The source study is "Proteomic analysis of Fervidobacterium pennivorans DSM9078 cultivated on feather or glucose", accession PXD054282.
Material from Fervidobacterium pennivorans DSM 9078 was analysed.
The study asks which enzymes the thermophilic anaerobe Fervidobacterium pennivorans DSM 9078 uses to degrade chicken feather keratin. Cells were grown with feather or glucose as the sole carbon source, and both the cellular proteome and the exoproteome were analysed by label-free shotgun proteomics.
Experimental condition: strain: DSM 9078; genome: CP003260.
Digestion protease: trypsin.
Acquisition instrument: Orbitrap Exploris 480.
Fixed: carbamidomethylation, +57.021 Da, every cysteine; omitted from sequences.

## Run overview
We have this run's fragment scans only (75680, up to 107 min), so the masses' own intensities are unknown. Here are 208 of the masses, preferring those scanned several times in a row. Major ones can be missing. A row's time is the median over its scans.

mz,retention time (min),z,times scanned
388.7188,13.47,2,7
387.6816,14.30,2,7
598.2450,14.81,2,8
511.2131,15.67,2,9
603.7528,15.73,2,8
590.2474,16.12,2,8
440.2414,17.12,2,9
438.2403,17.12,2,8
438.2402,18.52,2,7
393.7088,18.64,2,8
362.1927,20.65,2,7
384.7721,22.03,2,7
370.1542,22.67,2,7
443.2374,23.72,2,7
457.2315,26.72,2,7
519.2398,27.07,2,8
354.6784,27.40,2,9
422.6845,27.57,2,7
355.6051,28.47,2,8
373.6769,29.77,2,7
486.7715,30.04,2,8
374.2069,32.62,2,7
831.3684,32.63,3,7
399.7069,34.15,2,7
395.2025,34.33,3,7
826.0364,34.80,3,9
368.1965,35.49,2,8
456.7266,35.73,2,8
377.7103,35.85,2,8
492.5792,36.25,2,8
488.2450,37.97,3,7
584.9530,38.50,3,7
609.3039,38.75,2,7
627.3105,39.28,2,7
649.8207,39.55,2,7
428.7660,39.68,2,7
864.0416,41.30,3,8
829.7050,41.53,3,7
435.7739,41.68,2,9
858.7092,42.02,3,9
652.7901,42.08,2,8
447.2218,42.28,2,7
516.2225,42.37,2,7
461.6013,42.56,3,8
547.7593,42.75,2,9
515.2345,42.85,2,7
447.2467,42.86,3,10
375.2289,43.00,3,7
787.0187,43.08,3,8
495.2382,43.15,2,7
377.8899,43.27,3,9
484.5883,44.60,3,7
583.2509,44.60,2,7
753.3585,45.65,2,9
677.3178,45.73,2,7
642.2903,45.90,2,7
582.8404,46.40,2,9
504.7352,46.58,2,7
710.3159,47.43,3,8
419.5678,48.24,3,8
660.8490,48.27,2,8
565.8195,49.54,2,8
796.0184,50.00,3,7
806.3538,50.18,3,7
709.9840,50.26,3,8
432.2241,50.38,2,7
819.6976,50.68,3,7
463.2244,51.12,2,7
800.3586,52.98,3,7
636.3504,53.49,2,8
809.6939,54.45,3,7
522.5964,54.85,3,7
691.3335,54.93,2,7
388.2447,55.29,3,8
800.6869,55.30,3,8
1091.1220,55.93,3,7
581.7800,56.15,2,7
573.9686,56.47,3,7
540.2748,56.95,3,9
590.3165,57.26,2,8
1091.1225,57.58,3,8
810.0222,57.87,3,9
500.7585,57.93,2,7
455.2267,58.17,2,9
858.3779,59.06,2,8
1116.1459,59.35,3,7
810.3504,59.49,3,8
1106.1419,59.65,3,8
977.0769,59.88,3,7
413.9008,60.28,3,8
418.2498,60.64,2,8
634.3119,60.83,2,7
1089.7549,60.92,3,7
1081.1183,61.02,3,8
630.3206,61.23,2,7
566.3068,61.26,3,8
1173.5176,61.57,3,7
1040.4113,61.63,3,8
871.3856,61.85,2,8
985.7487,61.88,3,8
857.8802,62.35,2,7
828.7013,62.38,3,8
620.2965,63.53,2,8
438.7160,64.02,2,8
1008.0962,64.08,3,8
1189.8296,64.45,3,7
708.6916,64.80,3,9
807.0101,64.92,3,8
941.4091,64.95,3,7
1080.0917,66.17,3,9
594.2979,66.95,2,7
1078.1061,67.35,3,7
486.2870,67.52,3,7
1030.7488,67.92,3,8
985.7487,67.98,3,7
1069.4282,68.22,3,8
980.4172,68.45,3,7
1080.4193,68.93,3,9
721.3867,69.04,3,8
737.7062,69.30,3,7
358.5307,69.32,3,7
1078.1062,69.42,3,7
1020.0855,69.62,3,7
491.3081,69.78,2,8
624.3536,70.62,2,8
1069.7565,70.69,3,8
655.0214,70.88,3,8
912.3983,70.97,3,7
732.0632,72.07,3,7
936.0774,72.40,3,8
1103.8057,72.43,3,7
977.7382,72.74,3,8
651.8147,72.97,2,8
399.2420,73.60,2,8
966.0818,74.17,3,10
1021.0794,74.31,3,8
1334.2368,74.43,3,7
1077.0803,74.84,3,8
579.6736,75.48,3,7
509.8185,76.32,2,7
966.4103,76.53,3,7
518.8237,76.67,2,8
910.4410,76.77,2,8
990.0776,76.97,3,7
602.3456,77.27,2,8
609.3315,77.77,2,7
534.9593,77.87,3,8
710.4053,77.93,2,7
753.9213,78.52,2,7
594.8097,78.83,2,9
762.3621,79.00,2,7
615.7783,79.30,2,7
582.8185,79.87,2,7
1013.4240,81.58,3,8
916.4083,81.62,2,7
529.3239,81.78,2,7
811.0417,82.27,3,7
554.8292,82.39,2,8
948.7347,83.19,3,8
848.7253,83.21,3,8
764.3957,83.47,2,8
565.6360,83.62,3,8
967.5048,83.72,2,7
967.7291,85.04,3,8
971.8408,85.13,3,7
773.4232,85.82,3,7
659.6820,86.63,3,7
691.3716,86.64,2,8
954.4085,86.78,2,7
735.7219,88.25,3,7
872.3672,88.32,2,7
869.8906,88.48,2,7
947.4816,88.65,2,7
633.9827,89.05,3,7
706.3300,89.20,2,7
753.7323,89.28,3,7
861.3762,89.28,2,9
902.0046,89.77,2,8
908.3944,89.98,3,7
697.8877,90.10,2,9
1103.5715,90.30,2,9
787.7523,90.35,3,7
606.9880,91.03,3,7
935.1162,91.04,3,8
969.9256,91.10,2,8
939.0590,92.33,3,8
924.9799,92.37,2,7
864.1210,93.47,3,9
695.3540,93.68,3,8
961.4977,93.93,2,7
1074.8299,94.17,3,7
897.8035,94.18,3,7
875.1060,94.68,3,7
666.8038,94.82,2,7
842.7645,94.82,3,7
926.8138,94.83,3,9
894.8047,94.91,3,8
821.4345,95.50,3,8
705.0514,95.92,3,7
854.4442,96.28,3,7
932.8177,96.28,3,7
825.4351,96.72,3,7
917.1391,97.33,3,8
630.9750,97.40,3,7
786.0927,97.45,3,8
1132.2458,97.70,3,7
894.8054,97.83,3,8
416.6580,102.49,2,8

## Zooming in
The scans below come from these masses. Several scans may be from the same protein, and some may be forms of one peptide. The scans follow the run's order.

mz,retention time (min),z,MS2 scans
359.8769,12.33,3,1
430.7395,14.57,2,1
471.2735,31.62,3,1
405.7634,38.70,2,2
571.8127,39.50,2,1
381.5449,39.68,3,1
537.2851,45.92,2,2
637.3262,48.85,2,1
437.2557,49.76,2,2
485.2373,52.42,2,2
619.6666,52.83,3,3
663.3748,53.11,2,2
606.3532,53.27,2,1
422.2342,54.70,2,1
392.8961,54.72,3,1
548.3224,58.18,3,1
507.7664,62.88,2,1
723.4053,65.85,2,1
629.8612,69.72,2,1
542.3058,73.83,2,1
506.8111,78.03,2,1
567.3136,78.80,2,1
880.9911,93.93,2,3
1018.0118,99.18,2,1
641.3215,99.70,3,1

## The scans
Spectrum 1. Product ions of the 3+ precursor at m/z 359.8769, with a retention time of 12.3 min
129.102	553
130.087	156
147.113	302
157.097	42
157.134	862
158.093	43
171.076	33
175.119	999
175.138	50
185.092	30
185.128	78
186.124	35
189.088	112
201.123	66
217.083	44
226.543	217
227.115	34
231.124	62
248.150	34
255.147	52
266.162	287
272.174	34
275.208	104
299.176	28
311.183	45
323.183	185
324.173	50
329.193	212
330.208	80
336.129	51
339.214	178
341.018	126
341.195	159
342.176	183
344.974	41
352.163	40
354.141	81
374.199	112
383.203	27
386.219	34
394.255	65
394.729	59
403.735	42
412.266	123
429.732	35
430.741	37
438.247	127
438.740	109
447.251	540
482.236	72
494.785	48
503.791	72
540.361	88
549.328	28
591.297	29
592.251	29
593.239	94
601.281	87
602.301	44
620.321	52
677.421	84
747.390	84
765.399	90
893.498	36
Ion assignments: 147.113 is y1, 275.208 is y2, 412.266 is y3, 540.361 is y4, 677.421 is y5, 339.214 is y5²⁺, 403.735 is y6²⁺, 893.498 is y7, 447.251 is y7²⁺, 503.791 is y8²⁺, 185.128 is b2, 129.102 is y1-H2O, 130.087 is y1-NH3, 394.255 is y3-H2O, 394.729 is y6-H2O²⁺, 438.247 is y7-H2O²⁺, 438.740 is y7-NH3²⁺, 494.785 is y8-H2O²⁺, 157.134 is a2, 336.129 is int(SEH-H2O), 354.141 is int(SEH), 482.236 is int(SEHK)
Peptide call: AISEHKHKK
How sure: 0.99

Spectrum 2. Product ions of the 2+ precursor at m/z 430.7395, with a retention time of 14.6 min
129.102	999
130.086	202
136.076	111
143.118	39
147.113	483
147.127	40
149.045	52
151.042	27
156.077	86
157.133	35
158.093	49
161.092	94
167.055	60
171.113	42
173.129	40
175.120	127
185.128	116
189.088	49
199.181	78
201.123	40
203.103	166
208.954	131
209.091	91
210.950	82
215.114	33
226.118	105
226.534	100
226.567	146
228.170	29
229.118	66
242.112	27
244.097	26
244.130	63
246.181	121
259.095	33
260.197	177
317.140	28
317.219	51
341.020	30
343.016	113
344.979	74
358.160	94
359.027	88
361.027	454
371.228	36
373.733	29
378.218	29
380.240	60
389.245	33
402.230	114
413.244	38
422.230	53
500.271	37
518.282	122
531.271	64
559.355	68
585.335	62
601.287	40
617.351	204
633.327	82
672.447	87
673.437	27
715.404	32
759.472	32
Ion assignments: 147.113 is y1, 260.197 is y2, 389.245 is y3, 518.282 is y4, 617.351 is y5, 244.130 is b2, 601.287 is b5, 129.102 is y1-H2O, 130.086 is y1-NH3, 371.228 is y3-H2O, 500.271 is y4-H2O, 226.118 is b2-H2O, 422.230 is precursor-NH3²⁺, 358.160 is int(VEE)
Peptide call: DKVEEIK
How sure: 0.99

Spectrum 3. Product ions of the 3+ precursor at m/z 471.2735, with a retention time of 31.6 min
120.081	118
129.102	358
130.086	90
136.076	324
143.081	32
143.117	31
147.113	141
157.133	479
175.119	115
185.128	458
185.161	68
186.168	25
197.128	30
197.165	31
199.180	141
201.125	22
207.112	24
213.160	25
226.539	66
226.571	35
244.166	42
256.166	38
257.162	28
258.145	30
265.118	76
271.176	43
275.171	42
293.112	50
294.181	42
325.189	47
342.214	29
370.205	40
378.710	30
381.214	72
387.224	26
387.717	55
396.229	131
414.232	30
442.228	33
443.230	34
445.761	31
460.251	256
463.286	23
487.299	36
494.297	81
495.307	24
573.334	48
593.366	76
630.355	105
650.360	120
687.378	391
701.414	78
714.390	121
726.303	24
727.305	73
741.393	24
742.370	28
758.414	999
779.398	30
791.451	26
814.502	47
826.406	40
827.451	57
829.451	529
Ion assignments: 147.113 is y1, 294.181 is y2, 381.214 is y3, 494.297 is y4, 593.366 is y5, 129.102 is y1-H2O, 130.086 is y1-NH3, 370.205 is y6-NH3²⁺, 120.081 is Imm-F, 136.076 is Imm-Y
Peptide call: LRKGNSYVISFK
How sure: 0.90
Further peaks fit a co-eluting peptide: IAAGGIGVER, 2+, precursor 471.77. Ions: 175.119 is y1, 185.128 is b2, 256.166 is b3, 460.251 is y4, 573.334 is y5, 630.355 is y6, 687.378 is y7, 758.414 is y8, 829.451 is y9

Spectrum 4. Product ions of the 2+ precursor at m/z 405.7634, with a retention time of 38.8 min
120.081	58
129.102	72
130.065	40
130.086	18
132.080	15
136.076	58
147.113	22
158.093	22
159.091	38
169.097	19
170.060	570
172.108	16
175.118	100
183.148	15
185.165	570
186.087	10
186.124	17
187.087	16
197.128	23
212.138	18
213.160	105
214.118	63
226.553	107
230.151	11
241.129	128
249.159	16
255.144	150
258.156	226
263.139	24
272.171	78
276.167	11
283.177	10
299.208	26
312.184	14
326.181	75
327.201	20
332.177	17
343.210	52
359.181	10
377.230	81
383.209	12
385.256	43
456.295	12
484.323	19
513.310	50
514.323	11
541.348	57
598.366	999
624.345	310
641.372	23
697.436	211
Ion assignments: 175.118 is y1, 272.171 is y2, 385.256 is y3, 484.323 is y4, 541.348 is y5, 598.366 is y6, 697.436 is y7, 213.160 is b2, 327.201 is b4, 158.093 is y1-NH3, 255.144 is y2-NH3, 185.165 is a2, 299.208 is a4, 214.118 is int(VGG)
Peptide call: IVGGVIPR
How sure: 0.99

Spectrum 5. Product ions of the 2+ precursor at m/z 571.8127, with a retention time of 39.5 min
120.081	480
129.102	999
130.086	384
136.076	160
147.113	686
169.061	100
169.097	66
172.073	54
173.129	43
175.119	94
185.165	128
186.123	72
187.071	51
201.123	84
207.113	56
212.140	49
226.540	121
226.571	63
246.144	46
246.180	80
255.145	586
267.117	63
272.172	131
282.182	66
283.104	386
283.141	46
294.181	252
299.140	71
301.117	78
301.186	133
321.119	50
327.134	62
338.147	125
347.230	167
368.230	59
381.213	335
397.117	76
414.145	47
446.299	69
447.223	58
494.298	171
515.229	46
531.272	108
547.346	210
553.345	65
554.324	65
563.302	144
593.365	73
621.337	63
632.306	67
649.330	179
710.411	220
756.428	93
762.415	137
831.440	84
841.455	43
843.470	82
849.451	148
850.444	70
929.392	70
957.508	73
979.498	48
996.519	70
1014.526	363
Against scan 3, the neutral mass is about 269.19 Da lighter. Recurring here: that scan's y1, y2, y3, y4 and y5.
Ion assignments: 147.113 is y1, 294.181 is y2, 381.213 is y3, 494.298 is y4, 593.365 is y5, 756.428 is y6, 843.470 is y7, 957.508 is y8, 1014.526 is y9, 186.123 is b2, 649.330 is b6, 762.415 is b7, 849.451 is b8, 996.519 is b9, 129.102 is y1-H2O, 130.086 is y1-NH3, 169.097 is b2-NH3, 283.141 is b3-NH3, 632.306 is b6-NH3, 831.440 is b8-H2O, 979.498 is b9-NH3, 272.172 is a3, 621.337 is a6, 563.302 is precursor-NH3²⁺, 172.073 is int(GN), 173.129 is int(IS-CO), 201.123 is int(IS), 120.081 is Imm-F, 136.076 is Imm-Y
Peptide call: KGNSYVISFK
How sure: 0.99
Further peaks fit a co-eluting peptide: EGNMYTVTVK, 2+, precursor 571.28. Ions: 187.071 is b2, 246.180 is y2, 347.230 is y3, 446.299 is y4, 547.346 is y5, 710.411 is y6

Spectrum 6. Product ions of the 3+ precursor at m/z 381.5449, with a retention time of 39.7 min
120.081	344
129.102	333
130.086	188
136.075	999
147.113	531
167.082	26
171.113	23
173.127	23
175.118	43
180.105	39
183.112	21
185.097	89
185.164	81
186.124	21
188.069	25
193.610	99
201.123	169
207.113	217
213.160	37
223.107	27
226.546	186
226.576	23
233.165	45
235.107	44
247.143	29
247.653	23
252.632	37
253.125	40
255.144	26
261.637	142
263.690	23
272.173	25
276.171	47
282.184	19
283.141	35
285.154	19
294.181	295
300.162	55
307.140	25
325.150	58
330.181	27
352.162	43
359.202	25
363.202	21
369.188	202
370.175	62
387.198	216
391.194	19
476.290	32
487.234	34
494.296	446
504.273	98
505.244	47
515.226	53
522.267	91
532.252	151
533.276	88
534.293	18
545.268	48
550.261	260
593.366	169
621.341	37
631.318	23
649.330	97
The same neutral mass as scan 5, in a different charge state and at about the same time. The peaks in common include scan 5's b2, b6, y1, y2, y4 and y5.
Ion assignments: 147.113 is y1, 294.181 is y2, 494.296 is y4, 247.653 is y4²⁺, 593.366 is y5, 186.124 is b2, 387.198 is b4, 550.261 is b5, 649.330 is b6, 129.102 is y1-H2O, 130.086 is y1-NH3, 276.171 is y2-H2O, 363.202 is y3-H2O, 476.290 is y4-H2O, 283.141 is b3-NH3, 369.188 is b4-H2O, 370.175 is b4-NH3, 185.097 is b4-H2O²⁺, 532.252 is b5-H2O, 631.318 is b6-H2O, 272.173 is a3, 359.202 is a4, 522.267 is a5, 173.127 is int(IS-CO), 183.112 is int(IS-H2O), 185.164 is int(VI-CO), 201.123 is int(IS), 207.113 is int(SF-CO), 213.160 is int(VI), 235.107 is int(SF), 120.081 is Imm-F, 136.075 is Imm-Y
Peptide call: KGNSYVISFK
How sure: 0.99

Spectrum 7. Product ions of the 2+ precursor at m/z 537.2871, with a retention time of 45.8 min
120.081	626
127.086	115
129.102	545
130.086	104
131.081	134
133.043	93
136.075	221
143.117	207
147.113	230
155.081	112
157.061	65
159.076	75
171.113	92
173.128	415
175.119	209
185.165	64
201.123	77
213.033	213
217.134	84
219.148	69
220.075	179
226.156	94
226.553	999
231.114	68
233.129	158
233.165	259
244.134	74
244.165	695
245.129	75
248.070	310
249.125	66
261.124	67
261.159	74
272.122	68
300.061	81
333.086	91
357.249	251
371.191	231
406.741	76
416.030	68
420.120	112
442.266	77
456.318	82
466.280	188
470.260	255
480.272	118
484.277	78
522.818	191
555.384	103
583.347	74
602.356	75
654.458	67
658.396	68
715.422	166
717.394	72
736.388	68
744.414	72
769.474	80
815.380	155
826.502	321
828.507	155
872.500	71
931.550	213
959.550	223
Ion assignments: 147.113 is y1, 244.165 is y2, 357.249 is y3, 456.318 is y4, 555.384 is y5, 654.458 is y6, 769.474 is y7, 826.502 is y8, 248.070 is b2, 420.120 is b4, 129.102 is y1-H2O, 130.086 is y1-NH3, 226.156 is y2-H2O, 220.075 is a2, 272.122 is int(GDV), 333.086 is int(CGD), 371.191 is int(GDVV), 133.043 is Imm-C(cam)
Peptide call: SCGDVVVLPK
How sure: 0.99

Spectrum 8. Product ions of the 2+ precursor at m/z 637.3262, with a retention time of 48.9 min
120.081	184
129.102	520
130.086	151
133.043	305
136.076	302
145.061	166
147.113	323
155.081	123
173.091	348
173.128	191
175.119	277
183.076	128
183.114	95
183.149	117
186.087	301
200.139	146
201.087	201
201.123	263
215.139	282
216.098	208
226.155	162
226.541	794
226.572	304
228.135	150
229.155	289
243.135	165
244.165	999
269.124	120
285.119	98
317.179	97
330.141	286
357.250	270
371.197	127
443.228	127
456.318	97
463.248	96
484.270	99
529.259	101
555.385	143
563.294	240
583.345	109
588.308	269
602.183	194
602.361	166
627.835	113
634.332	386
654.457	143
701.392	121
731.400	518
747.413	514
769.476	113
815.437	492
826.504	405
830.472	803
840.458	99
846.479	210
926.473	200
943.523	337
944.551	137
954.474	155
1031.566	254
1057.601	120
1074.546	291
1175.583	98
Against scan 7, this peptide measures about 200.08 Da heavier. The peaks in common include scan 7's y1, y2, y3, y4, y5, y6, y7 and y8.
Ion assignments: 147.113 is y1, 244.165 is y2, 357.250 is y3, 456.318 is y4, 555.385 is y5, 654.457 is y6, 769.476 is y7, 826.504 is y8, 201.087 is b2, 129.102 is y1-H2O, 130.086 is y1-NH3, 226.155 is y2-H2O, 183.076 is b2-H2O, 602.183 is b6-H2O, 173.091 is a2, 133.043 is Imm-C(cam)
Peptide call: EASCGDVVVLPK
How sure: 0.99

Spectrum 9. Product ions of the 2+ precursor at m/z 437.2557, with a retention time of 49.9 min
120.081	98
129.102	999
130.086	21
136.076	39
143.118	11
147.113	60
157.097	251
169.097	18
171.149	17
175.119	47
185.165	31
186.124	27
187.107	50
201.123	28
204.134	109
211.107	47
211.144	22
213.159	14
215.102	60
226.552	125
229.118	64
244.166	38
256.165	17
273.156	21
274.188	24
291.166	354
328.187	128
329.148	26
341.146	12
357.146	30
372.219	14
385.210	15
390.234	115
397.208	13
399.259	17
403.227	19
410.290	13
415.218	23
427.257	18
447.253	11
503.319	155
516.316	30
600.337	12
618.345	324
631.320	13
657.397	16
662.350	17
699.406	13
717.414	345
Ion assignments: 147.113 is y1, 204.134 is y2, 291.166 is y3, 390.234 is y4, 503.319 is y5, 618.345 is y6, 717.414 is y7, 157.097 is b2, 256.165 is b3, 130.086 is y1-NH3, 186.124 is y2-H2O, 187.107 is y2-NH3, 273.156 is y3-H2O, 600.337 is y6-H2O, 699.406 is y7-H2O, 129.102 is a2, 185.165 is int(LV-CO), 201.123 is int(DL-CO), 213.159 is int(LV), 215.102 is int(VD), 229.118 is int(DL), 328.187 is int(VDL), 415.218 is int(DLVS), 427.257 is int(VVDL)
Peptide call: GVVDLVSGK
How sure: 0.99

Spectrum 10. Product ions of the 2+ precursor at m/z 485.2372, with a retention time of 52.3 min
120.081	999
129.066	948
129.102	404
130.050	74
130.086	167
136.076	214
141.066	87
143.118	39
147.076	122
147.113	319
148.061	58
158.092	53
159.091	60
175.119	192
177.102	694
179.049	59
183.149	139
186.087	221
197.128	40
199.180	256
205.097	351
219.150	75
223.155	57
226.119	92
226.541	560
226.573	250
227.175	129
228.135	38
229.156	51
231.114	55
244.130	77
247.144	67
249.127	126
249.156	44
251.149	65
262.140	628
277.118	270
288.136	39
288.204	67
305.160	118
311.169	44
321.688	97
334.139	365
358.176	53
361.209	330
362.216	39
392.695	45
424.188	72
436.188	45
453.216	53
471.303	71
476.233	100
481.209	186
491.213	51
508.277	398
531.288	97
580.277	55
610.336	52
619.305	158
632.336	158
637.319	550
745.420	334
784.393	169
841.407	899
Ion assignments: 147.113 is y1, 262.140 is y2, 361.209 is y3, 508.277 is y4, 637.319 is y5, 784.393 is y6, 392.695 is y6²⁺, 841.407 is y7, 129.066 is b2, 186.087 is b3, 129.102 is y1-H2O, 130.086 is y1-NH3, 244.130 is y2-H2O, 619.305 is y5-H2O, 158.092 is a3, 476.233 is precursor-H2O²⁺, 177.102 is int(GF-CO), 205.097 is int(GF), 219.150 is int(FV-CO), 247.144 is int(FV), 277.118 is int(FE), 334.139 is int(GFE), 424.188 is int(FEF), 481.209 is int(GFEF), 491.213 is int(EFVD), 120.081 is Imm-F
Peptide call: GAGFEFVDK
How sure: 0.99

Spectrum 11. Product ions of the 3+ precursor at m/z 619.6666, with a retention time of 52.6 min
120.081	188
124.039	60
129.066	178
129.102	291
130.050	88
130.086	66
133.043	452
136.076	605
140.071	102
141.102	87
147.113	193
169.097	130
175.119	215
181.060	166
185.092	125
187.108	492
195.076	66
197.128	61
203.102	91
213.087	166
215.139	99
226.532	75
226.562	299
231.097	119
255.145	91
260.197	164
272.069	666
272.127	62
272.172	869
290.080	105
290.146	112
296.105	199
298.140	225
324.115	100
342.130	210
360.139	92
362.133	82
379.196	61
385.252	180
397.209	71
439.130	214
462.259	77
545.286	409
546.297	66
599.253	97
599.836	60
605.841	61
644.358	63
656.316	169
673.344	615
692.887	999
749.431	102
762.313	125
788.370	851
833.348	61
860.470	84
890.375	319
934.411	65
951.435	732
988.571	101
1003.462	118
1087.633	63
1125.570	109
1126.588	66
Ion assignments: 147.113 is y1, 260.197 is y2, 860.470 is y7, 988.571 is y8, 1087.633 is y9, 644.358 is y11²⁺, 692.887 is y12²⁺, 749.431 is y13²⁺, 231.097 is b2, 360.139 is b3, 129.102 is y1-H2O, 130.086 is y1-NH3, 599.836 is y10-H2O²⁺, 213.087 is b2-H2O, 342.130 is b3-H2O, 203.102 is a2
Peptide call: ETEIPAEVKDKVEEIK
How sure: 0.99
Further peaks fit a co-eluting peptide: DVGM(+15.99)DSSFIGAYGHDDR, 3+, precursor 619.93. Ions: 175.119 is y1, 290.146 is y2, 599.253 is y5, 762.313 is y6, 833.348 is y7, 890.375 is y8, 1003.462 is y9

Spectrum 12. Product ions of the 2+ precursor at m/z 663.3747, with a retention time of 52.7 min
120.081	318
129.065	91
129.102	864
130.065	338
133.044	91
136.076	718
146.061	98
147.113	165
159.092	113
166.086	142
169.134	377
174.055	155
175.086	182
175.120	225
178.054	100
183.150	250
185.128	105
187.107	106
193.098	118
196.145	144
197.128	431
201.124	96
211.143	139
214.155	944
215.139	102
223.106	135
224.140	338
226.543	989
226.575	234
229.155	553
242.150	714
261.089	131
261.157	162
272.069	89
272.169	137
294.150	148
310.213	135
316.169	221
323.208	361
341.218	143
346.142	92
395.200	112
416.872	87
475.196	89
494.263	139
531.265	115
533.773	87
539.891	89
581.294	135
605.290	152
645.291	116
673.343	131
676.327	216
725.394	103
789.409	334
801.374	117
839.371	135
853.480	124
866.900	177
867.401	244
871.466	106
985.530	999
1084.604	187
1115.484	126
Ion assignments: 261.157 is y2, 605.290 is y6, 676.327 is y7, 789.409 is y8, 985.530 is y10, 1084.604 is y11, 242.150 is b2, 341.218 is b3, 224.140 is b2-H2O, 323.208 is b3-H2O, 214.155 is a2, 310.213 is int(IVP)
Peptide call: QIVPVLAGSAEKN
How sure: 0.99

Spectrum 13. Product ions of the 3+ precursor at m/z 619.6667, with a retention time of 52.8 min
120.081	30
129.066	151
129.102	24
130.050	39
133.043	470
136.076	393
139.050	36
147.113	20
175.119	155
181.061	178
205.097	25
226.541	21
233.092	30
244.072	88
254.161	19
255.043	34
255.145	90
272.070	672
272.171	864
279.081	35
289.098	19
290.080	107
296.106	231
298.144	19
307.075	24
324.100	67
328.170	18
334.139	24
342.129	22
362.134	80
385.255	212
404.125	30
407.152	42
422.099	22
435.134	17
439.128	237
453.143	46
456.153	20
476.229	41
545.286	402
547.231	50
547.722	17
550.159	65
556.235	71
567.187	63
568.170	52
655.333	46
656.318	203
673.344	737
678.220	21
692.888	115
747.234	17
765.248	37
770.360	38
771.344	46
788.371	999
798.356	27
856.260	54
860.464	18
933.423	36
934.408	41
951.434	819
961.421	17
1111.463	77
The same precursor as scan 11 and at about the same time. Recurring here: scan 11's y1, y7 and y12²⁺.
Ion assignments: 147.113 is y1, 860.464 is y7, 692.888 is y12²⁺, 770.360 is b7, 129.102 is y1-H2O, 342.129 is b3-H2O
Peptide call: ETEIPAEVKDKVEEIK
How sure: 0.90

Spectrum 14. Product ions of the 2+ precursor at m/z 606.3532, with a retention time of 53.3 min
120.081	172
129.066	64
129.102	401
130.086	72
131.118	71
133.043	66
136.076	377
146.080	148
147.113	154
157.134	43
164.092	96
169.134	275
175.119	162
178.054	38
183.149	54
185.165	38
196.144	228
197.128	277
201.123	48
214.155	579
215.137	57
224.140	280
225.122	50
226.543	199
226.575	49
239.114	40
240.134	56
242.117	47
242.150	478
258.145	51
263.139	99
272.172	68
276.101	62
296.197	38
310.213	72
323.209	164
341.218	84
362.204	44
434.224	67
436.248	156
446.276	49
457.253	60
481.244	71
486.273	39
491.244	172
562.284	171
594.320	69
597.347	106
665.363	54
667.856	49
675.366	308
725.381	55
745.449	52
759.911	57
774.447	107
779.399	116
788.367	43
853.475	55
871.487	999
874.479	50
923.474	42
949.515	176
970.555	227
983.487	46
Relative to scan 12, this peptide measures about 114.04 Da lighter. Recurring here: scan 12's b2 and b3. Moved by the same mass: scan 12's y2 to 147.113 (y1 here), y6 to 491.244 (y5 here), y7 to 562.284 (y6 here), y8 to 675.366 (y7 here), y10 to 871.487 (y9 here).
Ion assignments: 147.113 is y1, 434.224 is y4, 491.244 is y5, 562.284 is y6, 675.366 is y7, 871.487 is y9, 436.248 is y9²⁺, 970.555 is y10, 242.150 is b2, 341.218 is b3, 129.102 is y1-H2O, 130.086 is y1-NH3, 258.145 is y2-H2O, 853.475 is y9-H2O, 224.140 is b2-H2O, 225.122 is b2-NH3, 323.209 is b3-H2O, 214.155 is a2, 597.347 is precursor-H2O²⁺, 129.066 is int(AG), 169.134 is int(VP-CO), 197.128 is int(VP), 296.197 is int(VPV), 310.213 is int(IVP)
Peptide call: QIVPVLAGSAEK
How sure: 0.99

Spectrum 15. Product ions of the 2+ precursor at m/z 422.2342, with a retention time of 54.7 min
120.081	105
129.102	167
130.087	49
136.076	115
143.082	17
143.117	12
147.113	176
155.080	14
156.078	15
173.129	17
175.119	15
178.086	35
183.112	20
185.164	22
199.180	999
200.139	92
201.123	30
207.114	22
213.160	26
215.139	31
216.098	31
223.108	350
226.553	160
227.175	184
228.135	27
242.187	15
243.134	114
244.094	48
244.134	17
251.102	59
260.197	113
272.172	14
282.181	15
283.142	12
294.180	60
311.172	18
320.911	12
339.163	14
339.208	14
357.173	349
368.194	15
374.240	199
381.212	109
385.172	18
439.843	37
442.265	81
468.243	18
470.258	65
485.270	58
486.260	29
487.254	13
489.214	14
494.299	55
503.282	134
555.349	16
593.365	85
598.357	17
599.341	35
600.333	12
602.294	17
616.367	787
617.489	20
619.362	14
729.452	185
Compared with scan 5, this peptide measures about 299.16 Da lighter. The peaks in common include scan 5's y1, y2, y3, y4 and y5.
Ion assignments: 147.113 is y1, 294.180 is y2, 381.212 is y3, 494.299 is y4, 593.365 is y5, 251.102 is b2, 129.102 is y1-H2O, 130.087 is y1-NH3, 223.108 is a2, 120.081 is Imm-F, 136.076 is Imm-Y
Peptide call: SYVISFK
How sure: 0.75
Could also be: something unlisted 0.25

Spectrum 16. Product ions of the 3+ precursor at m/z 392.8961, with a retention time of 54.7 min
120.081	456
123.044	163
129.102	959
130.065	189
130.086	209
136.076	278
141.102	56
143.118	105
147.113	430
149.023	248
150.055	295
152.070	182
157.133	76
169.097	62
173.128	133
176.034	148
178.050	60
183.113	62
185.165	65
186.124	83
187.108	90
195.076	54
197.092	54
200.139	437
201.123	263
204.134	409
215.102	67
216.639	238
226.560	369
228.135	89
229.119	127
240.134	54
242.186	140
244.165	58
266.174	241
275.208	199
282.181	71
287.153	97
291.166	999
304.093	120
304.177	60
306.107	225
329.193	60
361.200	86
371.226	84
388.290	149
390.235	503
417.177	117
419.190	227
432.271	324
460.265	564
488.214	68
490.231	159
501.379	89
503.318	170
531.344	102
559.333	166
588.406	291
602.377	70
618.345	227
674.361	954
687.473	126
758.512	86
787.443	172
Compared with scan 9, the neutral mass is about 303.17 Da heavier. The peaks in common include scan 9's y1, y2, y3, y4, y5 and y6. Shifted by that mass: scan 9's b2 to 460.265 (b4 here), b3 to 559.333 (b5 here).
Ion assignments: 147.113 is y1, 204.134 is y2, 291.166 is y3, 390.235 is y4, 503.318 is y5, 618.345 is y6, 304.177 is b2, 361.200 is b3, 460.265 is b4, 559.333 is b5, 674.361 is b6, 787.443 is b7, 129.102 is y1-H2O, 130.086 is y1-NH3, 186.124 is y2-H2O, 187.108 is y2-NH3, 287.153 is b2-NH3, 432.271 is a4, 531.344 is a5, 201.123 is int(DL-CO), 215.102 is int(VD), 229.119 is int(DL), 120.081 is Imm-F
Peptide call: FRGVVDLVSGK
How sure: 0.99

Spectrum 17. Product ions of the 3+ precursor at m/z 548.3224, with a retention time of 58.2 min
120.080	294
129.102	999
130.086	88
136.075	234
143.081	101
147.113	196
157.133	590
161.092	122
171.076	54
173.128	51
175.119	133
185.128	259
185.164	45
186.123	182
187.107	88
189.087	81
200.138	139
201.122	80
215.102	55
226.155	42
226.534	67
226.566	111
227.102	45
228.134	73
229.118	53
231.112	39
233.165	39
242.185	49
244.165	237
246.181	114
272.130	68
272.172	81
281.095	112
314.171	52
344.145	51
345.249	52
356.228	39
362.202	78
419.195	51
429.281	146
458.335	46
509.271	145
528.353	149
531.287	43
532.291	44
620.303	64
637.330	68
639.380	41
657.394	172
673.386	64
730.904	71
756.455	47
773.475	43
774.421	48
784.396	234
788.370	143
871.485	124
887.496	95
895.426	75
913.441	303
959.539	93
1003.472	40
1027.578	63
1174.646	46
Ion assignments: 147.113 is y1, 244.165 is y2, 429.281 is y4, 528.353 is y5, 657.394 is y6, 756.455 is y7, 871.485 is y8, 1027.578 is y10, 1174.646 is y11, 242.185 is b2, 356.228 is b3, 887.496 is b8, 129.102 is y1-H2O, 130.086 is y1-NH3, 639.380 is y6-H2O, 226.155 is b4-H2O²⁺, 344.145 is int(DVE), 419.195 is int(FGVD), 120.080 is Imm-F
Peptide call: LKNIFGVDVEVGKPK
How sure: 0.99
Further peaks fit a co-eluting peptide: ALEFQFSQK, 2+, precursor 549.28. Ions: 185.128 is b2, 314.171 is b3, 362.202 is y3, 509.271 is y4, 637.330 is y5, 784.396 is y6, 913.441 is y7

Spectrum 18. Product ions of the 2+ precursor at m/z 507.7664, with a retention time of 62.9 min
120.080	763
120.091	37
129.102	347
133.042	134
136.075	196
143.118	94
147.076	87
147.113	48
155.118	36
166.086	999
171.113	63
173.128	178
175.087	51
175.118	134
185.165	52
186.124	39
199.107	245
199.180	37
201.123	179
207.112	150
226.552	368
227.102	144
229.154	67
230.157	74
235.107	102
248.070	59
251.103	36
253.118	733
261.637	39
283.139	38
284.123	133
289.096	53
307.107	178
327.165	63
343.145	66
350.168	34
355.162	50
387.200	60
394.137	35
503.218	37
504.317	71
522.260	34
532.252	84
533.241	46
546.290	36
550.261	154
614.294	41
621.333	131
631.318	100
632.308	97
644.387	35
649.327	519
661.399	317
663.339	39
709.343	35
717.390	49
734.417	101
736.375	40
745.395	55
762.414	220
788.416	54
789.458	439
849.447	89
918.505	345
Compared with scan 5, the neutral mass is about 128.09 Da lighter. The peaks in common include scan 5's b2, b6, b7 and b8. Moved by the same mass: scan 5's y2 to 166.086 (y1 here), y3 to 253.118 (y2 here).
Ion assignments: 166.086 is y1, 253.118 is y2, 186.124 is b2, 387.200 is b4, 550.261 is b5, 649.327 is b6, 762.414 is b7, 849.447 is b8, 235.107 is y2-H2O, 283.139 is b3-NH3, 532.252 is b5-H2O, 533.241 is b5-NH3, 631.318 is b6-H2O, 632.308 is b6-NH3, 745.395 is b7-NH3, 621.333 is a6, 734.417 is a7, 173.128 is int(IS-CO), 201.123 is int(IS), 251.103 is int(SY), 350.168 is int(SYV), 120.080 is Imm-F, 136.075 is Imm-Y
Peptide call: KGNSYVISF
How sure: 0.99

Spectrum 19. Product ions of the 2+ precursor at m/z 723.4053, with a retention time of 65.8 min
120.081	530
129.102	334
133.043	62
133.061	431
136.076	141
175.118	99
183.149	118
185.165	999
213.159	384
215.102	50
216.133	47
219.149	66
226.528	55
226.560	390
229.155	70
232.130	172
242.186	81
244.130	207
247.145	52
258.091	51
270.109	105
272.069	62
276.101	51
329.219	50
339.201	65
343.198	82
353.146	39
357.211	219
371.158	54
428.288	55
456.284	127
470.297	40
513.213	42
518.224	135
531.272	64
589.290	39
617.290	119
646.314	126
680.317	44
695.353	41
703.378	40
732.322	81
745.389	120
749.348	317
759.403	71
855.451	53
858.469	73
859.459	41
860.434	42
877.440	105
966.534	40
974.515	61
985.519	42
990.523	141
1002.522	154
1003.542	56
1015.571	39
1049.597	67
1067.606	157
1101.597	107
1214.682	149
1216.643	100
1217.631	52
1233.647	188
Ion assignments: 133.061 is y1, 232.130 is y2, 749.348 is y7, 877.440 is y8, 990.523 is y9, 1233.647 is y12, 213.159 is b2, 357.211 is b4, 456.284 is b5, 1067.606 is b11, 1214.682 is b12, 215.102 is y2-NH3, 732.322 is y7-NH3, 339.201 is b4-H2O, 1049.597 is b11-H2O, 185.165 is a2, 329.219 is a4, 428.288 is a5, 219.149 is int(FV-CO), 242.186 is int(LK), 244.130 is int(SGV), 247.145 is int(FV), 270.109 is int(PGD), 371.158 is int(PGDT), 518.224 is int(PGDTF), 617.290 is int(PGDTFV), 120.081 is Imm-F
Peptide call: VISGVLKPGDTFVN
How sure: 0.99

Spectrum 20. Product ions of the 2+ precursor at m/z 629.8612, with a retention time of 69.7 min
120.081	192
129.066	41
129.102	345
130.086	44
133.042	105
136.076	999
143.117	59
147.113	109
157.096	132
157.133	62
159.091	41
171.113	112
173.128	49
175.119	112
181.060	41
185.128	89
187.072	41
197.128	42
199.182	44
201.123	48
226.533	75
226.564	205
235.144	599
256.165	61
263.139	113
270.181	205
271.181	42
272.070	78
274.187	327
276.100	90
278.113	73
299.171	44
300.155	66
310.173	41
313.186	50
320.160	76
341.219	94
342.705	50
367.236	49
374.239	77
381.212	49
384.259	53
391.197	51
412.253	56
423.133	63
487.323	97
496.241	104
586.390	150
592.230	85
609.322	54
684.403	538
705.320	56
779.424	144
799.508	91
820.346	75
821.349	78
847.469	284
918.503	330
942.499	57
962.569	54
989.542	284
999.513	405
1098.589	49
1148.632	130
Ion assignments: 175.119 is y1, 274.187 is y2, 684.403 is y6, 342.705 is y6²⁺, 847.469 is y7, 918.503 is y8, 989.542 is y9, 157.096 is b2, 270.181 is b3, 341.219 is b4, 412.253 is b5, 129.102 is a2, 384.259 is a5, 157.133 is int(LA-CO), 185.128 is int(LA), 197.128 is int(PV), 256.165 is int(LAA), 136.076 is Imm-Y
Peptide call: GVLAAYPVVDVR
How sure: 0.99

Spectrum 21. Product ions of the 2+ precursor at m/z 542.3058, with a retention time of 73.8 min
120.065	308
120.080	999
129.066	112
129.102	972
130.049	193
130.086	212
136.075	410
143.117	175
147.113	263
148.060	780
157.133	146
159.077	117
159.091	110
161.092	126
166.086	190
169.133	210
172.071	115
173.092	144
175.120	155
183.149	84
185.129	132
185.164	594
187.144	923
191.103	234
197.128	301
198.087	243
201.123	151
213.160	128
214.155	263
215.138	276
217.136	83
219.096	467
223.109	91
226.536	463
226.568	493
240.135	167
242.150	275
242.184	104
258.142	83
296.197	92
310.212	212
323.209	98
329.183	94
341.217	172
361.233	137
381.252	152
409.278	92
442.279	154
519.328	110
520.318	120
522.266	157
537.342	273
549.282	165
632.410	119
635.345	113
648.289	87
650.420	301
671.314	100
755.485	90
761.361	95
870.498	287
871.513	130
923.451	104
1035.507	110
Ion assignments: 148.060 is y1, 219.096 is y2, 242.150 is b2, 341.217 is b3, 537.342 is b5, 650.420 is b6, 130.049 is y1-H2O, 323.209 is b3-H2O, 519.328 is b5-H2O, 520.318 is b5-NH3, 632.410 is b6-H2O, 214.155 is a2, 296.197 is int(VPV), 310.212 is int(IVP), 329.183 is int(LAGS), 381.252 is int(PVLA), 409.278 is int(IVPV)
Peptide call: QIVPVLAGSAE
How sure: 0.99

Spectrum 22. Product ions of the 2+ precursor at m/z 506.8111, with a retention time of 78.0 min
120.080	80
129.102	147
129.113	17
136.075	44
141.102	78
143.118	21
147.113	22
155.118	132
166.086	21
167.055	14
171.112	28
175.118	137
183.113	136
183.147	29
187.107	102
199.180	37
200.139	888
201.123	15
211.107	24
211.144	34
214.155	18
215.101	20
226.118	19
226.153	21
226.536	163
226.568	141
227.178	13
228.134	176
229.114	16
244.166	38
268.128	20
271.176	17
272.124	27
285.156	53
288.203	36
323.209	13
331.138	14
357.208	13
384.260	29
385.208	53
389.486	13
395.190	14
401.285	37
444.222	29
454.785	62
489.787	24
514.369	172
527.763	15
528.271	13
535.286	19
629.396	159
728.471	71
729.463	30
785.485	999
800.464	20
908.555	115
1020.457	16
Ion assignments: 175.118 is y1, 288.203 is y2, 401.285 is y3, 514.369 is y4, 629.396 is y5, 728.471 is y6, 785.485 is y7, 228.134 is b2, 285.156 is b3, 271.176 is y2-NH3, 384.260 is y3-NH3, 211.107 is b2-NH3, 268.128 is b3-NH3, 200.139 is a2, 143.118 is int(IG-CO), 171.112 is int(IG), 187.107 is int(VD-CO), 215.101 is int(VD), 272.124 is int(GVD), 385.208 is int(IGVD), 129.113 is Imm-R
Peptide call: NIGVDILLR
How sure: 0.99

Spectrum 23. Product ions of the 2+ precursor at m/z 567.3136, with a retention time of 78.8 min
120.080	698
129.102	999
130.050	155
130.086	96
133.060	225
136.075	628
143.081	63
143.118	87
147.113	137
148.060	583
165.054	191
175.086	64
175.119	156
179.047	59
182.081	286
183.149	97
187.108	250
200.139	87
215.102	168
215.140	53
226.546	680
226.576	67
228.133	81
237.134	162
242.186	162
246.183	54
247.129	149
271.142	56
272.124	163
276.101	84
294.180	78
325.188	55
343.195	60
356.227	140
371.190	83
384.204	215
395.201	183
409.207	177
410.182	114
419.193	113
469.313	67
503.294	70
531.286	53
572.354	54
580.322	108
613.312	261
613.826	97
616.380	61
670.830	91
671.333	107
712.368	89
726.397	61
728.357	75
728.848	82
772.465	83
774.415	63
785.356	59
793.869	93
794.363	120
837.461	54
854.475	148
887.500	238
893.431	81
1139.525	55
Against scan 17, this peptide measures about 509.33 Da lighter. The peaks in common include scan 17's b2, b3 and b8. Moved by the same mass: that scan's y6 to 148.060 (y1 here), y7 to 247.129 (y2 here).
Ion assignments: 148.060 is y1, 247.129 is y2, 242.186 is b2, 356.227 is b3, 469.313 is b4, 616.380 is b5, 772.465 is b7, 887.500 is b8, 130.050 is y1-H2O, 272.124 is int(GVD), 371.190 is int(GVDV), 419.193 is int(FGVD), 503.294 is int(KNIF), 120.080 is Imm-F
Peptide call: LKNIFGVDVE
How sure: 0.99

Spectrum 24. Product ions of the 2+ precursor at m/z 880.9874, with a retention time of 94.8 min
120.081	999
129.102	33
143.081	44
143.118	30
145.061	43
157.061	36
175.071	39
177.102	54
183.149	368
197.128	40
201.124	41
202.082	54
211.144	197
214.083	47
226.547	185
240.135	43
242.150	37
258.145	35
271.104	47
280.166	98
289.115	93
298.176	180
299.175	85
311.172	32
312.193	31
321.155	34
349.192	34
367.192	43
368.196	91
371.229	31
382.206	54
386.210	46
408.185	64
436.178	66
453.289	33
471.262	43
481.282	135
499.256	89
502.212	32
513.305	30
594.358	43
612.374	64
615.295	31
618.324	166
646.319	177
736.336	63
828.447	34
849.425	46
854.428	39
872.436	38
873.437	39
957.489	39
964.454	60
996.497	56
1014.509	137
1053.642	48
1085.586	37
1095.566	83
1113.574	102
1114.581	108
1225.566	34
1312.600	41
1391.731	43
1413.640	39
Ion assignments: 1053.642 is y10, 120.081 is Imm-F
Peptide call: GAGFEFVDKIVGGVIPR
How sure: 0.60
Could also be: something unlisted 0.40

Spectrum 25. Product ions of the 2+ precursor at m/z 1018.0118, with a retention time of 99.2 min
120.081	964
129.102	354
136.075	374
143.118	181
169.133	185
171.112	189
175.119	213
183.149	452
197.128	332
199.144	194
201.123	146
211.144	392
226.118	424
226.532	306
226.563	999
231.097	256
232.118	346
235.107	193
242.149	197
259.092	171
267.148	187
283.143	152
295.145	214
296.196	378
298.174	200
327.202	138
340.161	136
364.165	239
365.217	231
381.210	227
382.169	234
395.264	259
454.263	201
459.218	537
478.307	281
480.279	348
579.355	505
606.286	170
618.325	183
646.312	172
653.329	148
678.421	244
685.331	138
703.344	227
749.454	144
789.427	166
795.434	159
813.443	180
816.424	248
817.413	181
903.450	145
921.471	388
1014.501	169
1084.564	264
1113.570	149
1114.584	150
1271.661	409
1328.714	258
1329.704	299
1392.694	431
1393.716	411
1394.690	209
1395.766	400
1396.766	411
Ion assignments: 175.119 is y1, 1084.564 is y9, 1395.766 is y12, 382.169 is b3, 364.165 is b3-H2O, 283.143 is a2, 120.081 is Imm-F, 136.075 is Imm-Y, 1396.766 is y12 M+1
Peptide call: YFAEEPITPEELWAALR
How sure: 0.90

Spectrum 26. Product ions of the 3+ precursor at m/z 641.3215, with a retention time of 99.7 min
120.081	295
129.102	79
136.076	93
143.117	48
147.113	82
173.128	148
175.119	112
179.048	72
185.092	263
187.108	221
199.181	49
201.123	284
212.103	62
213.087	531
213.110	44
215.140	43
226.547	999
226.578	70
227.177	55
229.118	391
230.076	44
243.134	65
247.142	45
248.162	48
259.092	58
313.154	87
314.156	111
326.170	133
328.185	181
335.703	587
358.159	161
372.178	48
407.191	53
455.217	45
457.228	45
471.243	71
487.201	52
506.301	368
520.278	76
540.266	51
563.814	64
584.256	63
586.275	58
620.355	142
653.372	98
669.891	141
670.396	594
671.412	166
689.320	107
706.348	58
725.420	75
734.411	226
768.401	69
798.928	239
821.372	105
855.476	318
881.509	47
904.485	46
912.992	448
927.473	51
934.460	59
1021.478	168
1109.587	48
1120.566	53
Ion assignments: 147.113 is y1, 407.191 is y3, 520.278 is y4, 706.348 is y6, 821.372 is y7, 934.460 is y8, 1021.478 is y9, 1120.566 is y10, 689.320 is b6, 129.102 is y1-H2O, 314.156 is b3-H2O
Peptide call: MSILEDIVSLDDALMEK
How sure: 0.90

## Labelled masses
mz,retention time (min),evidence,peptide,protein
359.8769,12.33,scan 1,AISEHKHKK,Elongation factor G (H9U9J8)
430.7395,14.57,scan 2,DKVEEIK,Elongation factor G (H9U9J8)
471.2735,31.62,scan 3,LRKGNSYVISFK,Beta-glucanase/beta-glucan synthetase (H9UAP7)
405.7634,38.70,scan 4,IVGGVIPR,Elongation factor G (H9U9J8)
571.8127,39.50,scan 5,KGNSYVISFK,Beta-glucanase/beta-glucan synthetase (H9UAP7)
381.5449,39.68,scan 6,KGNSYVISFK,Beta-glucanase/beta-glucan synthetase (H9UAP7)
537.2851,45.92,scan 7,SCGDVVVLPK,Elongation factor G (H9U9J8)
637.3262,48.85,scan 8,EASCGDVVVLPK,Elongation factor G (H9U9J8)
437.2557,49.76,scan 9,GVVDLVSGK,Elongation factor G (H9U9J8)
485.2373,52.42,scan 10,GAGFEFVDK,Elongation factor G (H9U9J8)
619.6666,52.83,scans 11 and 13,ETEIPAEVKDKVEEIK,Elongation factor G (H9U9J8)
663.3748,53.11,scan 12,QIVPVLAGSAEKN,Elongation factor G (H9U9J8)
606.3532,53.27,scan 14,QIVPVLAGSAEK,Elongation factor G (H9U9J8)
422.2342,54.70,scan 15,SYVISFK (uncertain),"Beta-glucanase/beta-glucan synthetase (H9UAP7), if the peptide is right"
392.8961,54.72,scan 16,FRGVVDLVSGK,Elongation factor G (H9U9J8)
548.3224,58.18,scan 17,LKNIFGVDVEVGKPK,Elongation factor G (H9U9J8)
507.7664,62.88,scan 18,KGNSYVISF,Beta-glucanase/beta-glucan synthetase (H9UAP7)
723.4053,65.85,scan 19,VISGVLKPGDTFVN,Elongation factor G (H9U9J8)
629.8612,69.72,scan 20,GVLAAYPVVDVR,Elongation factor G (H9U9J8)
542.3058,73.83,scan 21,QIVPVLAGSAE,Elongation factor G (H9U9J8)
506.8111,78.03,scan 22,NIGVDILLR,Elongation factor G (H9U9J8)
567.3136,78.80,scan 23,LKNIFGVDVE,Elongation factor G (H9U9J8)
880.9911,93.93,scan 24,GAGFEFVDKIVGGVIPR (uncertain),"Elongation factor G (H9U9J8), if the peptide is right"
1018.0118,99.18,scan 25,YFAEEPITPEELWAALR,Elongation factor G (H9U9J8)
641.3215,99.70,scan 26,MSILEDIVSLDDALMEK,Elongation factor G (H9U9J8)

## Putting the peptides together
- Scans 1, 2, 4, 7, 8, 9, 10, 11, 12, 13, 14, 16, 17, 19, 20, 21, 22, 23, 25 and 26: 19 peptides of Elongation factor G (Ferpe_0029, H9U9J8). These scans cover residues 161-171, 182-231, 238-258, 314-327, 352-363, 449-463, 474-482, 503-519 and 536-547 of its 685 residues. Scan 24 may belong here too.
- Scans 3, 5, 6 and 18: 3 peptides of Beta-glucanase/beta-glucan synthetase (Ferpe_0450, H9UAP7). These scans cover residues 300-311 of its 387 residues. Scan 15 may belong here too.